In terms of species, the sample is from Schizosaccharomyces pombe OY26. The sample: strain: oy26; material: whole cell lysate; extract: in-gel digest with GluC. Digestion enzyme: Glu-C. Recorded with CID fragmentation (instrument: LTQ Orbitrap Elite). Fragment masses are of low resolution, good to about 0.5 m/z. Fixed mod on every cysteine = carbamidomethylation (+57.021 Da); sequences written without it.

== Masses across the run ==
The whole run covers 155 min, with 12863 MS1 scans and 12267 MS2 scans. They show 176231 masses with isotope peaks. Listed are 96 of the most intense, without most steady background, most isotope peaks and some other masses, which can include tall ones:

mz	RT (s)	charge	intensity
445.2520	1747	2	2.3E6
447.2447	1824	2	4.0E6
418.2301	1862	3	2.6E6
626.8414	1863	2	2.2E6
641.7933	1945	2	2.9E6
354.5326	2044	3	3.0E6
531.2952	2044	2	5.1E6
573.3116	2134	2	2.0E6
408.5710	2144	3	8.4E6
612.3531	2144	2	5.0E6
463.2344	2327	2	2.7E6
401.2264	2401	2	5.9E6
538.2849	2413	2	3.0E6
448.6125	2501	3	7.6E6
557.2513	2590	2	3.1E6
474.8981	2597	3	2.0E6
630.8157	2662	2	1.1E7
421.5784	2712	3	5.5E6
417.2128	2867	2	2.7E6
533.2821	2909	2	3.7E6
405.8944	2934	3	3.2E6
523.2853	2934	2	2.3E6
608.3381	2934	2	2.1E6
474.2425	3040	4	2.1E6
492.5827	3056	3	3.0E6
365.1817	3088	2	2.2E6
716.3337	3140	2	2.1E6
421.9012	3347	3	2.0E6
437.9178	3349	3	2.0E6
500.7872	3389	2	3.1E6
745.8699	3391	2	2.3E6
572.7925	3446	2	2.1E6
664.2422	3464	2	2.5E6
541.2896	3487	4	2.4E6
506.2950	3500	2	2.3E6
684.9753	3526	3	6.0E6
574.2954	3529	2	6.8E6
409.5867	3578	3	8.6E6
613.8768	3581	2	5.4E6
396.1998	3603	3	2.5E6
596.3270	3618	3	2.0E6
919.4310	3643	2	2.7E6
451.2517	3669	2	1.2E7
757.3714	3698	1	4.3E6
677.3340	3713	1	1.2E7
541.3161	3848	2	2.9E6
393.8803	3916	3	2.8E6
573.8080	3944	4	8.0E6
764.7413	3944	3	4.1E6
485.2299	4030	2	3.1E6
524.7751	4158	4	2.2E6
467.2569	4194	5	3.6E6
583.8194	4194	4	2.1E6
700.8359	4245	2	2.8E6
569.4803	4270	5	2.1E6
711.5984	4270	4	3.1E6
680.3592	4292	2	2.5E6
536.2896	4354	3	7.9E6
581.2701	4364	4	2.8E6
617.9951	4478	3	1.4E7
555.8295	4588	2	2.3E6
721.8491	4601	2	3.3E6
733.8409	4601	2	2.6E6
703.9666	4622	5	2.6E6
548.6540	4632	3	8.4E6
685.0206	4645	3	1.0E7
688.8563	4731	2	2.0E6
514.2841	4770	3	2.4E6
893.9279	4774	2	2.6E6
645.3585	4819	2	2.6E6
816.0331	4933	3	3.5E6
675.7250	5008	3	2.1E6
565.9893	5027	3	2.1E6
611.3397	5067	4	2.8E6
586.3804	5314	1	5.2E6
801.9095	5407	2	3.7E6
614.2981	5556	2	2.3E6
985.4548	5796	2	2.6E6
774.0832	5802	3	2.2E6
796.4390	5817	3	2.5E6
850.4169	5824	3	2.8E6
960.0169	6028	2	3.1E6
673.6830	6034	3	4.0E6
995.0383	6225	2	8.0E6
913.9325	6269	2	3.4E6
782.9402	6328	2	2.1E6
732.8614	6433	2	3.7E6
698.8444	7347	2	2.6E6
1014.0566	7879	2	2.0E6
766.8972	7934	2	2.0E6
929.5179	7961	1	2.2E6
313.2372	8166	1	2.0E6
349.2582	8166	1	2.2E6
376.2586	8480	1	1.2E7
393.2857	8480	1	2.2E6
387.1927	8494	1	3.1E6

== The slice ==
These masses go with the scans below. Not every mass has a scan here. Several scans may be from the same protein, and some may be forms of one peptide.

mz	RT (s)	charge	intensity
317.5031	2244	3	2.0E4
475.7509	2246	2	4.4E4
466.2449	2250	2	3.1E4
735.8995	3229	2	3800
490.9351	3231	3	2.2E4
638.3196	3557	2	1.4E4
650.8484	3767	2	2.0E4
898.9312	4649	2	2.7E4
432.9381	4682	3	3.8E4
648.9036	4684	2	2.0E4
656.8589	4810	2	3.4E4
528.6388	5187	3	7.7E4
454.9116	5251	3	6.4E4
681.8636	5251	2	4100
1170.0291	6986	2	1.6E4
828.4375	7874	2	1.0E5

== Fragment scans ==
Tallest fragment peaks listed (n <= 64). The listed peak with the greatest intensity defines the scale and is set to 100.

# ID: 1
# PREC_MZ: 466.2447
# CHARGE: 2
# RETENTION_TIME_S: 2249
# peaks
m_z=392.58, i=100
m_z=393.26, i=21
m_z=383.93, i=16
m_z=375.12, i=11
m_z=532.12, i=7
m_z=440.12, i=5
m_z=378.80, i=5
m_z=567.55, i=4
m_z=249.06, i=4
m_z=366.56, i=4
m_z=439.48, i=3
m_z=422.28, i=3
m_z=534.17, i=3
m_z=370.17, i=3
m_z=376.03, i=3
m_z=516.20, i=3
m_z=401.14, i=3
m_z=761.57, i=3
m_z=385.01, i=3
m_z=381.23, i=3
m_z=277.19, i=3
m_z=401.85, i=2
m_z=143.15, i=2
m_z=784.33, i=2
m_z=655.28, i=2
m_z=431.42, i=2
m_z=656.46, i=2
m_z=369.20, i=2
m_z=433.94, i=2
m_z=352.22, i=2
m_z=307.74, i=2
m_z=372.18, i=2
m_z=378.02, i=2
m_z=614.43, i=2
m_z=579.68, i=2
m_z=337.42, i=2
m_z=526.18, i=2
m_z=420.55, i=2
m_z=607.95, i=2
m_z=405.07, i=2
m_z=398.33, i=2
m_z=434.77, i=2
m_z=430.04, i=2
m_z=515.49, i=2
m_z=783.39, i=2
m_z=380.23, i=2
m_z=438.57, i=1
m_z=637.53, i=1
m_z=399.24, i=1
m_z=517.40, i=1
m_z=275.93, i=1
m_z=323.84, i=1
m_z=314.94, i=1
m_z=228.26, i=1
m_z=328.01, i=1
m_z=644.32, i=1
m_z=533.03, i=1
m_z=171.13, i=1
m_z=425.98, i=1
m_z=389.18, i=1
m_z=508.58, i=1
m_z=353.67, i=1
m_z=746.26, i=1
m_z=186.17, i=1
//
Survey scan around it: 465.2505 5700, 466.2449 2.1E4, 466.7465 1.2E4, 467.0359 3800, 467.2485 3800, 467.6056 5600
ID: no confident match

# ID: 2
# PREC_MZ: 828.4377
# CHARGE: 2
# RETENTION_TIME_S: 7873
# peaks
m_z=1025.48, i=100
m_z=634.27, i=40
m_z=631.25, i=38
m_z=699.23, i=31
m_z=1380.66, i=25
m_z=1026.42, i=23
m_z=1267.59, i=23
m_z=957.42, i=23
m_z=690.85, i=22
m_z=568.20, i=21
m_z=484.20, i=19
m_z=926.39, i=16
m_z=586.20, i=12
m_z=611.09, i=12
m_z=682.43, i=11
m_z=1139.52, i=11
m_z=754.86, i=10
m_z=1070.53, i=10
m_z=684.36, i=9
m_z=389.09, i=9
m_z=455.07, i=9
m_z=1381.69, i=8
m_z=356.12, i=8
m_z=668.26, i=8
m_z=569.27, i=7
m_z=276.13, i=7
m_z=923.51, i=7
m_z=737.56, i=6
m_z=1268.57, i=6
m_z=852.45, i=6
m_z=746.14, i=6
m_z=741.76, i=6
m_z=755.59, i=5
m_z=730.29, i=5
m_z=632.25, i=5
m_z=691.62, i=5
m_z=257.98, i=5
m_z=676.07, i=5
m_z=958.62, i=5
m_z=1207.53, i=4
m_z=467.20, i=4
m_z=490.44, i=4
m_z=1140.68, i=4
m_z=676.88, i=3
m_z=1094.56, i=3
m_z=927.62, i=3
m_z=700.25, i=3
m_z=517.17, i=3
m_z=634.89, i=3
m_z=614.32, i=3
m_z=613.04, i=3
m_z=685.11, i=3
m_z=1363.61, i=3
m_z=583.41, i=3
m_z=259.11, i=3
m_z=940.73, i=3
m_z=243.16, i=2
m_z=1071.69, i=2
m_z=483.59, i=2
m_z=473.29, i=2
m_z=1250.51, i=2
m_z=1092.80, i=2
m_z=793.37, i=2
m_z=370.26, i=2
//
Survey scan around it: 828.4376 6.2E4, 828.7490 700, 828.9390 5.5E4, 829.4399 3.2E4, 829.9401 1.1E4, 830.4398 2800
ID: [+42.0106]-MDPSLIKVVNQLQE 99%
Marked peaks:
mz,ion
1025.48,b_9
634.27,b_11(2+)
631.25,y_5
699.23,b_6
1380.66,b_12
1026.42,b_9 isotope
1267.59,b_11
957.42,y_8
690.85,b_12(2+)
568.20,b_5-H2O
926.39,b_8
586.20,b_5
1139.52,b_10
754.86,b_13(2+)
1070.53,y_9
684.36,y_12(2+)
389.09,y_3
455.07,b_4-H2O
1381.69,b_12 isotope
569.27,b_5-H2O isotope
276.13,y_2
1268.57,b_11 isotope
730.29,y_6
632.25,y_5 isotope
257.98,y_2-H2O
1140.68,b_10 isotope
700.25,b_6 isotope
517.17,y_4
1363.61,b_12-NH3
1071.69,y_9 isotope
1250.51,b_11-NH3

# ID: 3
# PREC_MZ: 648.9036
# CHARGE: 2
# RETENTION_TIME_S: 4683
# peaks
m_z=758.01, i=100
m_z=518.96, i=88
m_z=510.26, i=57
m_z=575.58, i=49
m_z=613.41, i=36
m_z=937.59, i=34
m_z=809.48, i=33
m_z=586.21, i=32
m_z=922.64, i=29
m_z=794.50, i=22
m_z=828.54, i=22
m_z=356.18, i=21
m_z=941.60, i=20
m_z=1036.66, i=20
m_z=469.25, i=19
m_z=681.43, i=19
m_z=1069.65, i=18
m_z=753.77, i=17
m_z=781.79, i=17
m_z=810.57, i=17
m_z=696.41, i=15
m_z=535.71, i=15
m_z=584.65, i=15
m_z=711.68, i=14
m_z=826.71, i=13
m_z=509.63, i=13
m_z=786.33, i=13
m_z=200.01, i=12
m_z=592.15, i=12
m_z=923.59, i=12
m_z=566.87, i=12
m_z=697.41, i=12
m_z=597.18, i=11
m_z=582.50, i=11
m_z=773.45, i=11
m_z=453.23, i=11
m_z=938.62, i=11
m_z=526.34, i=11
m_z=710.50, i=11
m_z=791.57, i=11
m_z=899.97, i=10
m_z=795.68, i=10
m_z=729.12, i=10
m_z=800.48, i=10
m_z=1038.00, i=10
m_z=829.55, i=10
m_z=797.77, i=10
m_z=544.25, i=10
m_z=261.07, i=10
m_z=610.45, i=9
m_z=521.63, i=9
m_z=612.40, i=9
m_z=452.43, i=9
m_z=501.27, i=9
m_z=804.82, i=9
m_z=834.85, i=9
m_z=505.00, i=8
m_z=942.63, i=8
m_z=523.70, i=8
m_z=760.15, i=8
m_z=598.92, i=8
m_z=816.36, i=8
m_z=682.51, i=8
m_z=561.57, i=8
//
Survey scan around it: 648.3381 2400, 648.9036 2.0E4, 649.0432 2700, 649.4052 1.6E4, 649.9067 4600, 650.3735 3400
ID: NLQLARLKVLE 99%
Marked peaks:
mz,ion
518.96,b_9(2+)
575.58,b_10(2+)
937.59,b_8
809.48,b_7
828.54,y_7
356.18,b_3
941.60,y_8
1036.66,b_9
469.25,b_4
1069.65,y_9
810.57,b_7 isotope
696.41,b_6
938.62,b_8 isotope
791.57,b_7-H2O
829.55,y_7 isotope
261.07,y_2
942.63,y_8 isotope

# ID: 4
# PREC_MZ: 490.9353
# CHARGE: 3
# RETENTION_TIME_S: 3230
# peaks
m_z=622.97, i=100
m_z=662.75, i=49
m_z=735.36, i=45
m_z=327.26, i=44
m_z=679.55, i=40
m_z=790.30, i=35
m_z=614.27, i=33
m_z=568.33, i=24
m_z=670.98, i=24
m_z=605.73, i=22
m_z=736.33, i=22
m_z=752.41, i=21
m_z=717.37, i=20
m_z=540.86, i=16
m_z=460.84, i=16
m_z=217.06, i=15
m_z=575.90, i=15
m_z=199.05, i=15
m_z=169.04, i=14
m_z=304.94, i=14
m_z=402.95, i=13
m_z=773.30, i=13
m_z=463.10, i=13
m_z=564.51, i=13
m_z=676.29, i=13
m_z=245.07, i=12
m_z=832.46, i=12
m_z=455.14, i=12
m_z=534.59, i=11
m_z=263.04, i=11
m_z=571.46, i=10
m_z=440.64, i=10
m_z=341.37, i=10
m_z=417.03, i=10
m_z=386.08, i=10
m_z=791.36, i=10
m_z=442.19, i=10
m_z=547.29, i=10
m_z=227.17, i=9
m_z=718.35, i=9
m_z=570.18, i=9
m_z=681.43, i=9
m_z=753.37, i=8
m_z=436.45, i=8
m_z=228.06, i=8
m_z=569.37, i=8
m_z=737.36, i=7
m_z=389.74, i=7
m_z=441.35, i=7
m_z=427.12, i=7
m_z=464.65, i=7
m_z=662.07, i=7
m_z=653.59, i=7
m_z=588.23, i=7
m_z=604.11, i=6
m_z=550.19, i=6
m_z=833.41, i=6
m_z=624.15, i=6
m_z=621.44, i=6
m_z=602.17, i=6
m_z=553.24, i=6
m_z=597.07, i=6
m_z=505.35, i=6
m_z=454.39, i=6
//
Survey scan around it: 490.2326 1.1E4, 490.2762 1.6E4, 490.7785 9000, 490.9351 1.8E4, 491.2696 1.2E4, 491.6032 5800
ID: ILKNVLNERENE 99%
Marked peaks:
mz,ion
622.97,y_10(2+)
662.75,b_11(2+)
327.26,a_3
679.55,y_11(2+)
790.30,y_6
568.33,b_5
605.73,b_10(2+)
540.86,b_9(2+)
463.10,b_8(2+)
676.29,y_5
245.07,y_2-NH3
341.37,b_6(2+)
791.36,y_6 isotope
547.29,y_4
227.17,b_2
681.43,b_6
569.37,b_5 isotope

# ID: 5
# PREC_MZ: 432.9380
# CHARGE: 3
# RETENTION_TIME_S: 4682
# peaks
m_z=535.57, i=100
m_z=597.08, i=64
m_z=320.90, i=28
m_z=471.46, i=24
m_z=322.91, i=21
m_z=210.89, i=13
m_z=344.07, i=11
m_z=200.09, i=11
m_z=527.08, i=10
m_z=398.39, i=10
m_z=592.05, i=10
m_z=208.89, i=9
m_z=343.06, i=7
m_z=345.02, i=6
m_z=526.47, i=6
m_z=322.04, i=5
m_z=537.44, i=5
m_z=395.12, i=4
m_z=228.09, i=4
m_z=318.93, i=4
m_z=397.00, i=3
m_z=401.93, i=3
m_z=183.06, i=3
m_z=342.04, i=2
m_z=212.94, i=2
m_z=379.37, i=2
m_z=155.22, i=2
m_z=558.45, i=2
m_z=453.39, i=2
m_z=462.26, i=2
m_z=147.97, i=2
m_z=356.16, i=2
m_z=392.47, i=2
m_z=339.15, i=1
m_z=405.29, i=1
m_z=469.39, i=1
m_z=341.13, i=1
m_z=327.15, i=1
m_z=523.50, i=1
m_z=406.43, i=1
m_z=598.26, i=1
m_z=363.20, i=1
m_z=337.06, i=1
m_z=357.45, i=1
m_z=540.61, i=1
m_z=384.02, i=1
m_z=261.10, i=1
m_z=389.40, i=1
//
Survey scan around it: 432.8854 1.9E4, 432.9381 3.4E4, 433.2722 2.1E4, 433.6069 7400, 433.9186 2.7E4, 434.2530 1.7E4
ID: NLQLARLKVLE 99%
Marked peaks:
mz,ion
535.57,y_9(2+)
471.46,y_8(2+)
200.09,a_2
592.05,y_10(2+)
526.47,y_9-H2O(2+)
395.12,y_10(3+)
228.09,b_2

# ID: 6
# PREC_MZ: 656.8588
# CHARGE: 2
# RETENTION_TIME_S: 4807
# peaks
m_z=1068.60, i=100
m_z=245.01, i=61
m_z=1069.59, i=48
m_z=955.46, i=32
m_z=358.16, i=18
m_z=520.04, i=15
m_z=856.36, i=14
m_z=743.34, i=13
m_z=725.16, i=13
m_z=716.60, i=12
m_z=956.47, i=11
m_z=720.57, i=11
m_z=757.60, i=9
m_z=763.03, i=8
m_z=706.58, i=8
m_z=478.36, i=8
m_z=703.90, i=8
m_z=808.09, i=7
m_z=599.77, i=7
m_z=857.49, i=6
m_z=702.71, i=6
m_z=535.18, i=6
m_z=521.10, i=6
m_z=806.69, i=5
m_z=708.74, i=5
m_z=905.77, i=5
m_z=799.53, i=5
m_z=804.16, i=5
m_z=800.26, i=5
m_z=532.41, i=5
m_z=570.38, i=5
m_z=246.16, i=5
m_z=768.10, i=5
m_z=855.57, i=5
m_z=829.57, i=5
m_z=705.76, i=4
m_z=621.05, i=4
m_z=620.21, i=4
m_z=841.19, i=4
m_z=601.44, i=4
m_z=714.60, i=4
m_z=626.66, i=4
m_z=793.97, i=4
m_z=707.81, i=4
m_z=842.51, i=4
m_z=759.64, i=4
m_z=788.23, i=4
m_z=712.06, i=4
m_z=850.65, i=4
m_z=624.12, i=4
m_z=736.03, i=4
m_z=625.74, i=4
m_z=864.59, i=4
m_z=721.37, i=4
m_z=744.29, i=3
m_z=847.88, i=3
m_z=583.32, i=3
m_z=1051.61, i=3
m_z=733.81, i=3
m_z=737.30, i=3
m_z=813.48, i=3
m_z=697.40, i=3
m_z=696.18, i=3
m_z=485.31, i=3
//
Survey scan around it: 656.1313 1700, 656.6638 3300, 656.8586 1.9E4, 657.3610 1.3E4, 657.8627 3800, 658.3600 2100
ID: AAKN[+0.9840]GSNVIVLPE 60%; else AAKNGSN[+0.9840]VIVLPE 25%
Marked peaks for the first candidate:
mz,ion
1068.60,b_11
245.01,y_2
1069.59,b_11 isotope
955.46,b_10
358.16,y_3
856.36,b_9
743.34,b_8
956.47,b_10 isotope
857.49,b_9 isotope
570.38,y_5
744.29,b_8 isotope
1051.61,b_11-NH3

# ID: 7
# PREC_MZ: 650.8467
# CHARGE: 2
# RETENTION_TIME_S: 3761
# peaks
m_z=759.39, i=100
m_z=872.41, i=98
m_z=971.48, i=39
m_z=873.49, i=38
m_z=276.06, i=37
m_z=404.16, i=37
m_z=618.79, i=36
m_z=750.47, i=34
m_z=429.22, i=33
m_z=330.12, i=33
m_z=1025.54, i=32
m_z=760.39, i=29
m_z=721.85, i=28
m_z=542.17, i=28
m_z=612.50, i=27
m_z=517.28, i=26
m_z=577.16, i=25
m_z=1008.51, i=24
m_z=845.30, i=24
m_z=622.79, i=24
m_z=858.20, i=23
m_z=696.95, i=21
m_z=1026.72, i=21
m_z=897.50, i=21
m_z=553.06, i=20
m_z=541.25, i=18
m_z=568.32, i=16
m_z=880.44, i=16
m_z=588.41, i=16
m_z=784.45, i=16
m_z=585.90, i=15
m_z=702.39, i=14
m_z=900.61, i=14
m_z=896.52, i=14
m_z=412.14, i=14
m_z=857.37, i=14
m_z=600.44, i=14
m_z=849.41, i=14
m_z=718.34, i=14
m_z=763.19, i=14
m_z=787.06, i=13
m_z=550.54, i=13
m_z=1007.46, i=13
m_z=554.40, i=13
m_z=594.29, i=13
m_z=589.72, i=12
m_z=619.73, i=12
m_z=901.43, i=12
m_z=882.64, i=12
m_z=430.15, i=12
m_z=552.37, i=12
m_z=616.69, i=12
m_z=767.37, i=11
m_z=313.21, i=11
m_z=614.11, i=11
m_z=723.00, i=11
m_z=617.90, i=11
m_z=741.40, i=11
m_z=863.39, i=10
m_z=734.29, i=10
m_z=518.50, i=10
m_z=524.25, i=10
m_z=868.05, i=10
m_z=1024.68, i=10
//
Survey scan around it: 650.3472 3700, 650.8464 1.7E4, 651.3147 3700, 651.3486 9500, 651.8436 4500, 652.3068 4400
ID: NSQVLGNALGAKE 99%
Marked peaks:
mz,ion
759.39,y_8
872.41,y_9
971.48,y_10
873.49,y_9 isotope
276.06,y_2
404.16,y_4
429.22,b_4
330.12,b_3
1025.54,b_11
760.39,y_8 isotope
542.17,b_5
517.28,y_5
1008.51,b_11-NH3
1026.72,b_11 isotope
897.50,b_9
880.44,b_9-NH3
588.41,y_6
784.45,b_8
702.39,y_7
412.14,b_4-NH3
550.54,y_11(2+)
1007.46,b_11-H2O
430.15,b_4 isotope
767.37,b_8-NH3
741.40,y_8-H2O
524.25,b_5-H2O

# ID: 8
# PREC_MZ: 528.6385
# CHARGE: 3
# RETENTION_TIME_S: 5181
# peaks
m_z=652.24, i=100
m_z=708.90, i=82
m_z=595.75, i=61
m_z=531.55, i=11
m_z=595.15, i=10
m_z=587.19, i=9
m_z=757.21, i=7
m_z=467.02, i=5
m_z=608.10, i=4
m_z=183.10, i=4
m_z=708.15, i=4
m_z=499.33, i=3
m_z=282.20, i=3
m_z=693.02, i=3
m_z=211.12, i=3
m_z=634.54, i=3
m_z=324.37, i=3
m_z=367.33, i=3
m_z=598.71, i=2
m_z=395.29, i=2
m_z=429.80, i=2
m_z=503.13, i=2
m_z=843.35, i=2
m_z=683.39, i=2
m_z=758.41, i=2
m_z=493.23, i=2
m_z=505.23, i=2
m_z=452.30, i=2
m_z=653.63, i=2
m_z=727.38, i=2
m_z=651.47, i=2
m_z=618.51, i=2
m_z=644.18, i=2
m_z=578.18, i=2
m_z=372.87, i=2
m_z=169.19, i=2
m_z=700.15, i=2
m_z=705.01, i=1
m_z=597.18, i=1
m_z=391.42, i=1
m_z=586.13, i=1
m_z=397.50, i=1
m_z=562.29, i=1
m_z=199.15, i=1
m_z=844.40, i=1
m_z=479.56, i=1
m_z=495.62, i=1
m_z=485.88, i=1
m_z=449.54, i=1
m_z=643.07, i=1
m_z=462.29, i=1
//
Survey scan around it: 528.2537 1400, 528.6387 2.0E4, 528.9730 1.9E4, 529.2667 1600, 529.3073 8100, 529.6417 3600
ID: APLLQGFLGRNLRE 99%
Marked peaks:
mz,ion
652.24,y_11(2+)
708.90,y_12(2+)
595.75,y_10(2+)
531.55,y_9(2+) or y_4
587.19,y_10-NH3(2+)
757.21,y_13(2+)
282.20,b_3
367.33,a_4
395.29,b_4
503.13,y_8(2+)

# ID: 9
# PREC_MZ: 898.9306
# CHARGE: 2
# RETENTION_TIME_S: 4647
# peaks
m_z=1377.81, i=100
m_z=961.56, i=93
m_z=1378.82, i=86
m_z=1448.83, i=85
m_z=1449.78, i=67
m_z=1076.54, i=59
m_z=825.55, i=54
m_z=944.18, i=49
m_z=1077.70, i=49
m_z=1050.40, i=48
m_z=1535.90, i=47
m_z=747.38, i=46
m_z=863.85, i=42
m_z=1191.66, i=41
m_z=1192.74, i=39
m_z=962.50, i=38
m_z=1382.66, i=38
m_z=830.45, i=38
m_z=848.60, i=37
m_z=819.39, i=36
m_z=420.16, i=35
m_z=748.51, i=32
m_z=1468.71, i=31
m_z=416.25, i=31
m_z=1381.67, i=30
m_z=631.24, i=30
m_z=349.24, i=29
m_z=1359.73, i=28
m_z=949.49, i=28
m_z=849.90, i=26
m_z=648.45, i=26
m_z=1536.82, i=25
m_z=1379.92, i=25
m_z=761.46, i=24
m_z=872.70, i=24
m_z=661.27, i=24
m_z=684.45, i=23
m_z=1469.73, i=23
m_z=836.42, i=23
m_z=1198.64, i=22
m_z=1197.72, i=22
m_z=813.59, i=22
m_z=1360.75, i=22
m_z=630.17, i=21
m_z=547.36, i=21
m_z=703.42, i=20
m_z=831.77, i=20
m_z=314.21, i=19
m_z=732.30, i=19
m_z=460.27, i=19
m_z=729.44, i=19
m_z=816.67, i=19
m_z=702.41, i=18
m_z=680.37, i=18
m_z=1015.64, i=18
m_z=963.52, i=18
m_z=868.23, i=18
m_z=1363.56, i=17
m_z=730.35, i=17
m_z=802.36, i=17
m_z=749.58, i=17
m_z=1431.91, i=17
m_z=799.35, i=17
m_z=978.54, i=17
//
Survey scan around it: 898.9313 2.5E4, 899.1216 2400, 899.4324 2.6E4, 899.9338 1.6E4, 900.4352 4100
ID: VTKSPSFTLDDSVASNE 99%
Marked peaks:
mz,ion
1377.81,b_13
961.56,b_9
1378.82,b_13 isotope
1448.83,b_14
1449.78,b_14 isotope
1076.54,b_10
825.55,b_16(2+)
1077.70,b_10 isotope
1050.40,y_10
1535.90,b_15
747.38,b_7
1191.66,b_11
962.50,b_9 isotope
830.45,b_8-H2O
848.60,b_8
420.16,y_4
1468.71,y_14
416.25,b_4
1381.67,y_13
349.24,y_3
1359.73,b_13-H2O
949.49,y_9
1536.82,b_15 isotope
1469.73,y_14 isotope
836.42,y_8
1197.72,y_11
703.42,y_7-H2O
729.44,b_7-H2O
1363.56,y_13-H2O

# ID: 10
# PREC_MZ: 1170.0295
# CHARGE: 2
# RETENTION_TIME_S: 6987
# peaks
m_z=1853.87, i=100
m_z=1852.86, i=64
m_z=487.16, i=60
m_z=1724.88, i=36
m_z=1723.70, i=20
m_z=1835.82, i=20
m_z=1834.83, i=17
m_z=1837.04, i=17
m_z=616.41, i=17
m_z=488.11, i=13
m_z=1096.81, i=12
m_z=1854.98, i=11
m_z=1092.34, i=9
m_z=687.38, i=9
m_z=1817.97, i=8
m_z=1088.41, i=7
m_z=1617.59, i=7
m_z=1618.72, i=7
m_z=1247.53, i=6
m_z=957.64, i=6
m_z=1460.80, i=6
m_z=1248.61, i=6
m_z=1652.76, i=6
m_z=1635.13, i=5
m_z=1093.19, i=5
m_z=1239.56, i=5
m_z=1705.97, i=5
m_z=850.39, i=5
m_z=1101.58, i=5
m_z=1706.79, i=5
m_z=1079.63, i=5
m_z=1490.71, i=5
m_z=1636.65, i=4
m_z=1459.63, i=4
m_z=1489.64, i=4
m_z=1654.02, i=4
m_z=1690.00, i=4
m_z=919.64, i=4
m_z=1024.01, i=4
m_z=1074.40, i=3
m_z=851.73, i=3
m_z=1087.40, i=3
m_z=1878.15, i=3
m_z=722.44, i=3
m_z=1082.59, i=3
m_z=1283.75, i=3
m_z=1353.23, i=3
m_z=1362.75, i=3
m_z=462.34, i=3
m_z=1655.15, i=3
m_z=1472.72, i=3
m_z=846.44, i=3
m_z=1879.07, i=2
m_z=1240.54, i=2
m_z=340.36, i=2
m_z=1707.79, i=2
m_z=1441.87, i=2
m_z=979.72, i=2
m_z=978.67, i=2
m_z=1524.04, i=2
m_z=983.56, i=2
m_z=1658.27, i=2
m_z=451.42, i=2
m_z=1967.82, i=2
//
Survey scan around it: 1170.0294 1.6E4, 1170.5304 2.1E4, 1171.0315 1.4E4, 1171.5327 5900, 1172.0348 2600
ID: IFNSPYGTGYFNQYAEPIEE 99%
Marked peaks:
mz,ion
1852.86,b_16
487.16,y_4
1723.70,b_15
1834.83,b_16-H2O
616.41,y_5
488.11,y_4 isotope
1092.34,y_9
687.38,y_6
1617.59,y_14
1618.72,y_14 isotope
1247.53,b_11
1248.61,b_11 isotope
1652.76,b_14
1093.19,y_9 isotope
1239.56,y_10
850.39,y_7
1490.71,b_13 isotope
1459.63,y_12
1489.64,b_13
1074.40,y_9-H2O
722.44,b_6
1082.59,b_10-H2O
462.34,b_4
1472.72,b_13-NH3
1240.54,y_10 isotope

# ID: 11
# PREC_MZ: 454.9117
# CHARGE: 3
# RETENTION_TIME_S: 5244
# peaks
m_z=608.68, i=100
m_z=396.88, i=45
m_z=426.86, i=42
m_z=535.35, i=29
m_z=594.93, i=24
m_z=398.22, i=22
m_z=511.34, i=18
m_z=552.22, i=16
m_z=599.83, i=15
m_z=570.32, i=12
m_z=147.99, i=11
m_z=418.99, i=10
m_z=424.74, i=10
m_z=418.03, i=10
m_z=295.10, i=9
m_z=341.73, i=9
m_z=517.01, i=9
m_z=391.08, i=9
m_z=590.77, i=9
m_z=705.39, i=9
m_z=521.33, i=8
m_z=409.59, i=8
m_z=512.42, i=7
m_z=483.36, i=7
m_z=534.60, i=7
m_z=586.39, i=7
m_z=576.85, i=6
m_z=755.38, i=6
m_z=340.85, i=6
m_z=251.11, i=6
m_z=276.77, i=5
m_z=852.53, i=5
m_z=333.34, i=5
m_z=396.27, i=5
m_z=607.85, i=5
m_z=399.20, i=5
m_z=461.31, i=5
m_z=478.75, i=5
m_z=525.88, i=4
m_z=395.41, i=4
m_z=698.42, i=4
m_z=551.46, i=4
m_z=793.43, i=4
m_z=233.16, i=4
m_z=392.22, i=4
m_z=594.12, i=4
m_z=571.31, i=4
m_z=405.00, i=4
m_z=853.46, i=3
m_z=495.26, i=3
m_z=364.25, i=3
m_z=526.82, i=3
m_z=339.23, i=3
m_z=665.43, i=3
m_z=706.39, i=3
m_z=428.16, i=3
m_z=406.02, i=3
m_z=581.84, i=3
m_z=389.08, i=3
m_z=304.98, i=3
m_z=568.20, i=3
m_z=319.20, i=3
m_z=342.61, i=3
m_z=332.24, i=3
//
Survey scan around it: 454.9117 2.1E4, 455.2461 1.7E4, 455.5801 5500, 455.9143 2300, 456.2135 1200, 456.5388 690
ID: FLHLPGQKFFE 99%
Marked peaks:
mz,ion
608.68,y_10(2+) or b_10(2+)
396.88,b_7(2+)
426.86,y_7(2+)
398.22,b_3
511.34,b_4
552.22,y_9(2+) or y_4-H2O
570.32,y_4
147.99,y_1
295.10,y_2
512.42,b_4 isotope
755.38,y_6
852.53,y_7
333.34,b_6(2+)
399.20,b_3 isotope
461.31,b_8(2+)
698.42,y_5
793.43,b_7
233.16,a_2
571.31,y_4 isotope
853.46,y_7 isotope
665.43,b_6

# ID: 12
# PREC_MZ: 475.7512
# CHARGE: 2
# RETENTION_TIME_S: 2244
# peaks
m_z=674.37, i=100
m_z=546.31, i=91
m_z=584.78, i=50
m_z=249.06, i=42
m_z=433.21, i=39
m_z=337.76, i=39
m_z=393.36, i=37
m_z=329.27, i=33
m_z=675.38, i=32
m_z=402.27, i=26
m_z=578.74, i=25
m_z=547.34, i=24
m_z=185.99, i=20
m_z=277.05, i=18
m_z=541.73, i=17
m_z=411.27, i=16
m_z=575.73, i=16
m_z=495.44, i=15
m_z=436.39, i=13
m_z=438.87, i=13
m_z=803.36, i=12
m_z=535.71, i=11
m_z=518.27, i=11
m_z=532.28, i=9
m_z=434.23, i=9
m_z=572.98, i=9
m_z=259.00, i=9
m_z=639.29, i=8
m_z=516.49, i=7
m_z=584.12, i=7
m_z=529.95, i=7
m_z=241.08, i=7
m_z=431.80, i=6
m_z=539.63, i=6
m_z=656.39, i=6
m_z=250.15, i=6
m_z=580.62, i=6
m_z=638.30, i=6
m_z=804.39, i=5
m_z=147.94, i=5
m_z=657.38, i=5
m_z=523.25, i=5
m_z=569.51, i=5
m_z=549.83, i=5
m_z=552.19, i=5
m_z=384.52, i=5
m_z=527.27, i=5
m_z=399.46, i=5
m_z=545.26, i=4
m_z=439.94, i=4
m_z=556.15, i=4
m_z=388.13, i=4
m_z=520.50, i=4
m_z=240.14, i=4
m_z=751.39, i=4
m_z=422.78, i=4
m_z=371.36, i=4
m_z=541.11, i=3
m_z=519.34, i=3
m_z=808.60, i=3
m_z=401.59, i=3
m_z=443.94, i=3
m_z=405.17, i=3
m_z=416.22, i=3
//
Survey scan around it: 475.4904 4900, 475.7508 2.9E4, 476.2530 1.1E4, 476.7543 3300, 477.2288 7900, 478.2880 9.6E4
ID: FEKIREE 99%
Marked peaks:
mz,ion
674.37,y_5
546.31,y_4
249.06,a_2
433.21,y_3
337.76,y_5(2+) or b_5(2+)
393.36,y_6-H2O(2+) or b_6-H2O(2+)
675.38,y_5 isotope
402.27,y_6(2+) or b_6(2+)
547.34,y_4 isotope
277.05,y_2 or b_2
803.36,y_6
518.27,b_4
434.23,y_3 isotope
259.00,b_2-H2O or y_2-H2O
804.39,y_6 isotope
147.94,y_1
388.13,b_3-NH3
519.34,b_4 isotope
405.17,b_3
416.22,y_3-NH3

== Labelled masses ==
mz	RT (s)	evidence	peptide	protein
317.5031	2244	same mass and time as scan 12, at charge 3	FEKIREE	vps1
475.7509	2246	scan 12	FEKIREE	vps1
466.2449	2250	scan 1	unknown	-
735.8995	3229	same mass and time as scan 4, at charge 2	ILKNVLNERENE	sim3
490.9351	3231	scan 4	ILKNVLNERENE	sim3
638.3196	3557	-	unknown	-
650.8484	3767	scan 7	NSQVLGNALGAKE	sim3
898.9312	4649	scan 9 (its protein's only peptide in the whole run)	VTKSPSFTLDDSVASNE	SPBC1773.01 (rests on one peptide)
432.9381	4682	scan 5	NLQLARLKVLE	SPAC26A3.11
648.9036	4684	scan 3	NLQLARLKVLE	SPAC26A3.11
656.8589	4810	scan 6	AAKN[+0.9840]GSNVIVLPE (site uncertain)	SPAC26A3.11
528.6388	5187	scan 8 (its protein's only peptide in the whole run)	APLLQGFLGRNLRE	SPAC16C9.02c (rests on one peptide)
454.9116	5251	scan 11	FLHLPGQKFFE	vps1
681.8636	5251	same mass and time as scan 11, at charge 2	FLHLPGQKFFE	vps1
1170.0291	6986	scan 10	IFNSPYGTGYFNQYAEPIEE	SPAC26A3.11
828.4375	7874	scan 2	[+42.0106]-MDPSLIKVVNQLQE	vps1

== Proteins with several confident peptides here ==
- Scans 2, 11 and 12: 3 peptides of Vacuolar protein sorting-associated protein 1 (vps1, Q9URZ5). These scans cover residues 1-14 and 100-117 of its 678 residues.
- Scans 3, 5, 6 and 10: 3 peptides of Hydrolase C26A3.11 (SPAC26A3.11, Q10166). These scans cover residues 60-103 of its 322 residues.
- Scans 4 and 7: 2 peptides of NASP-related protein sim3 (sim3, Q9USQ4). These scans cover residues 91-103 and 276-287 of its 396 residues.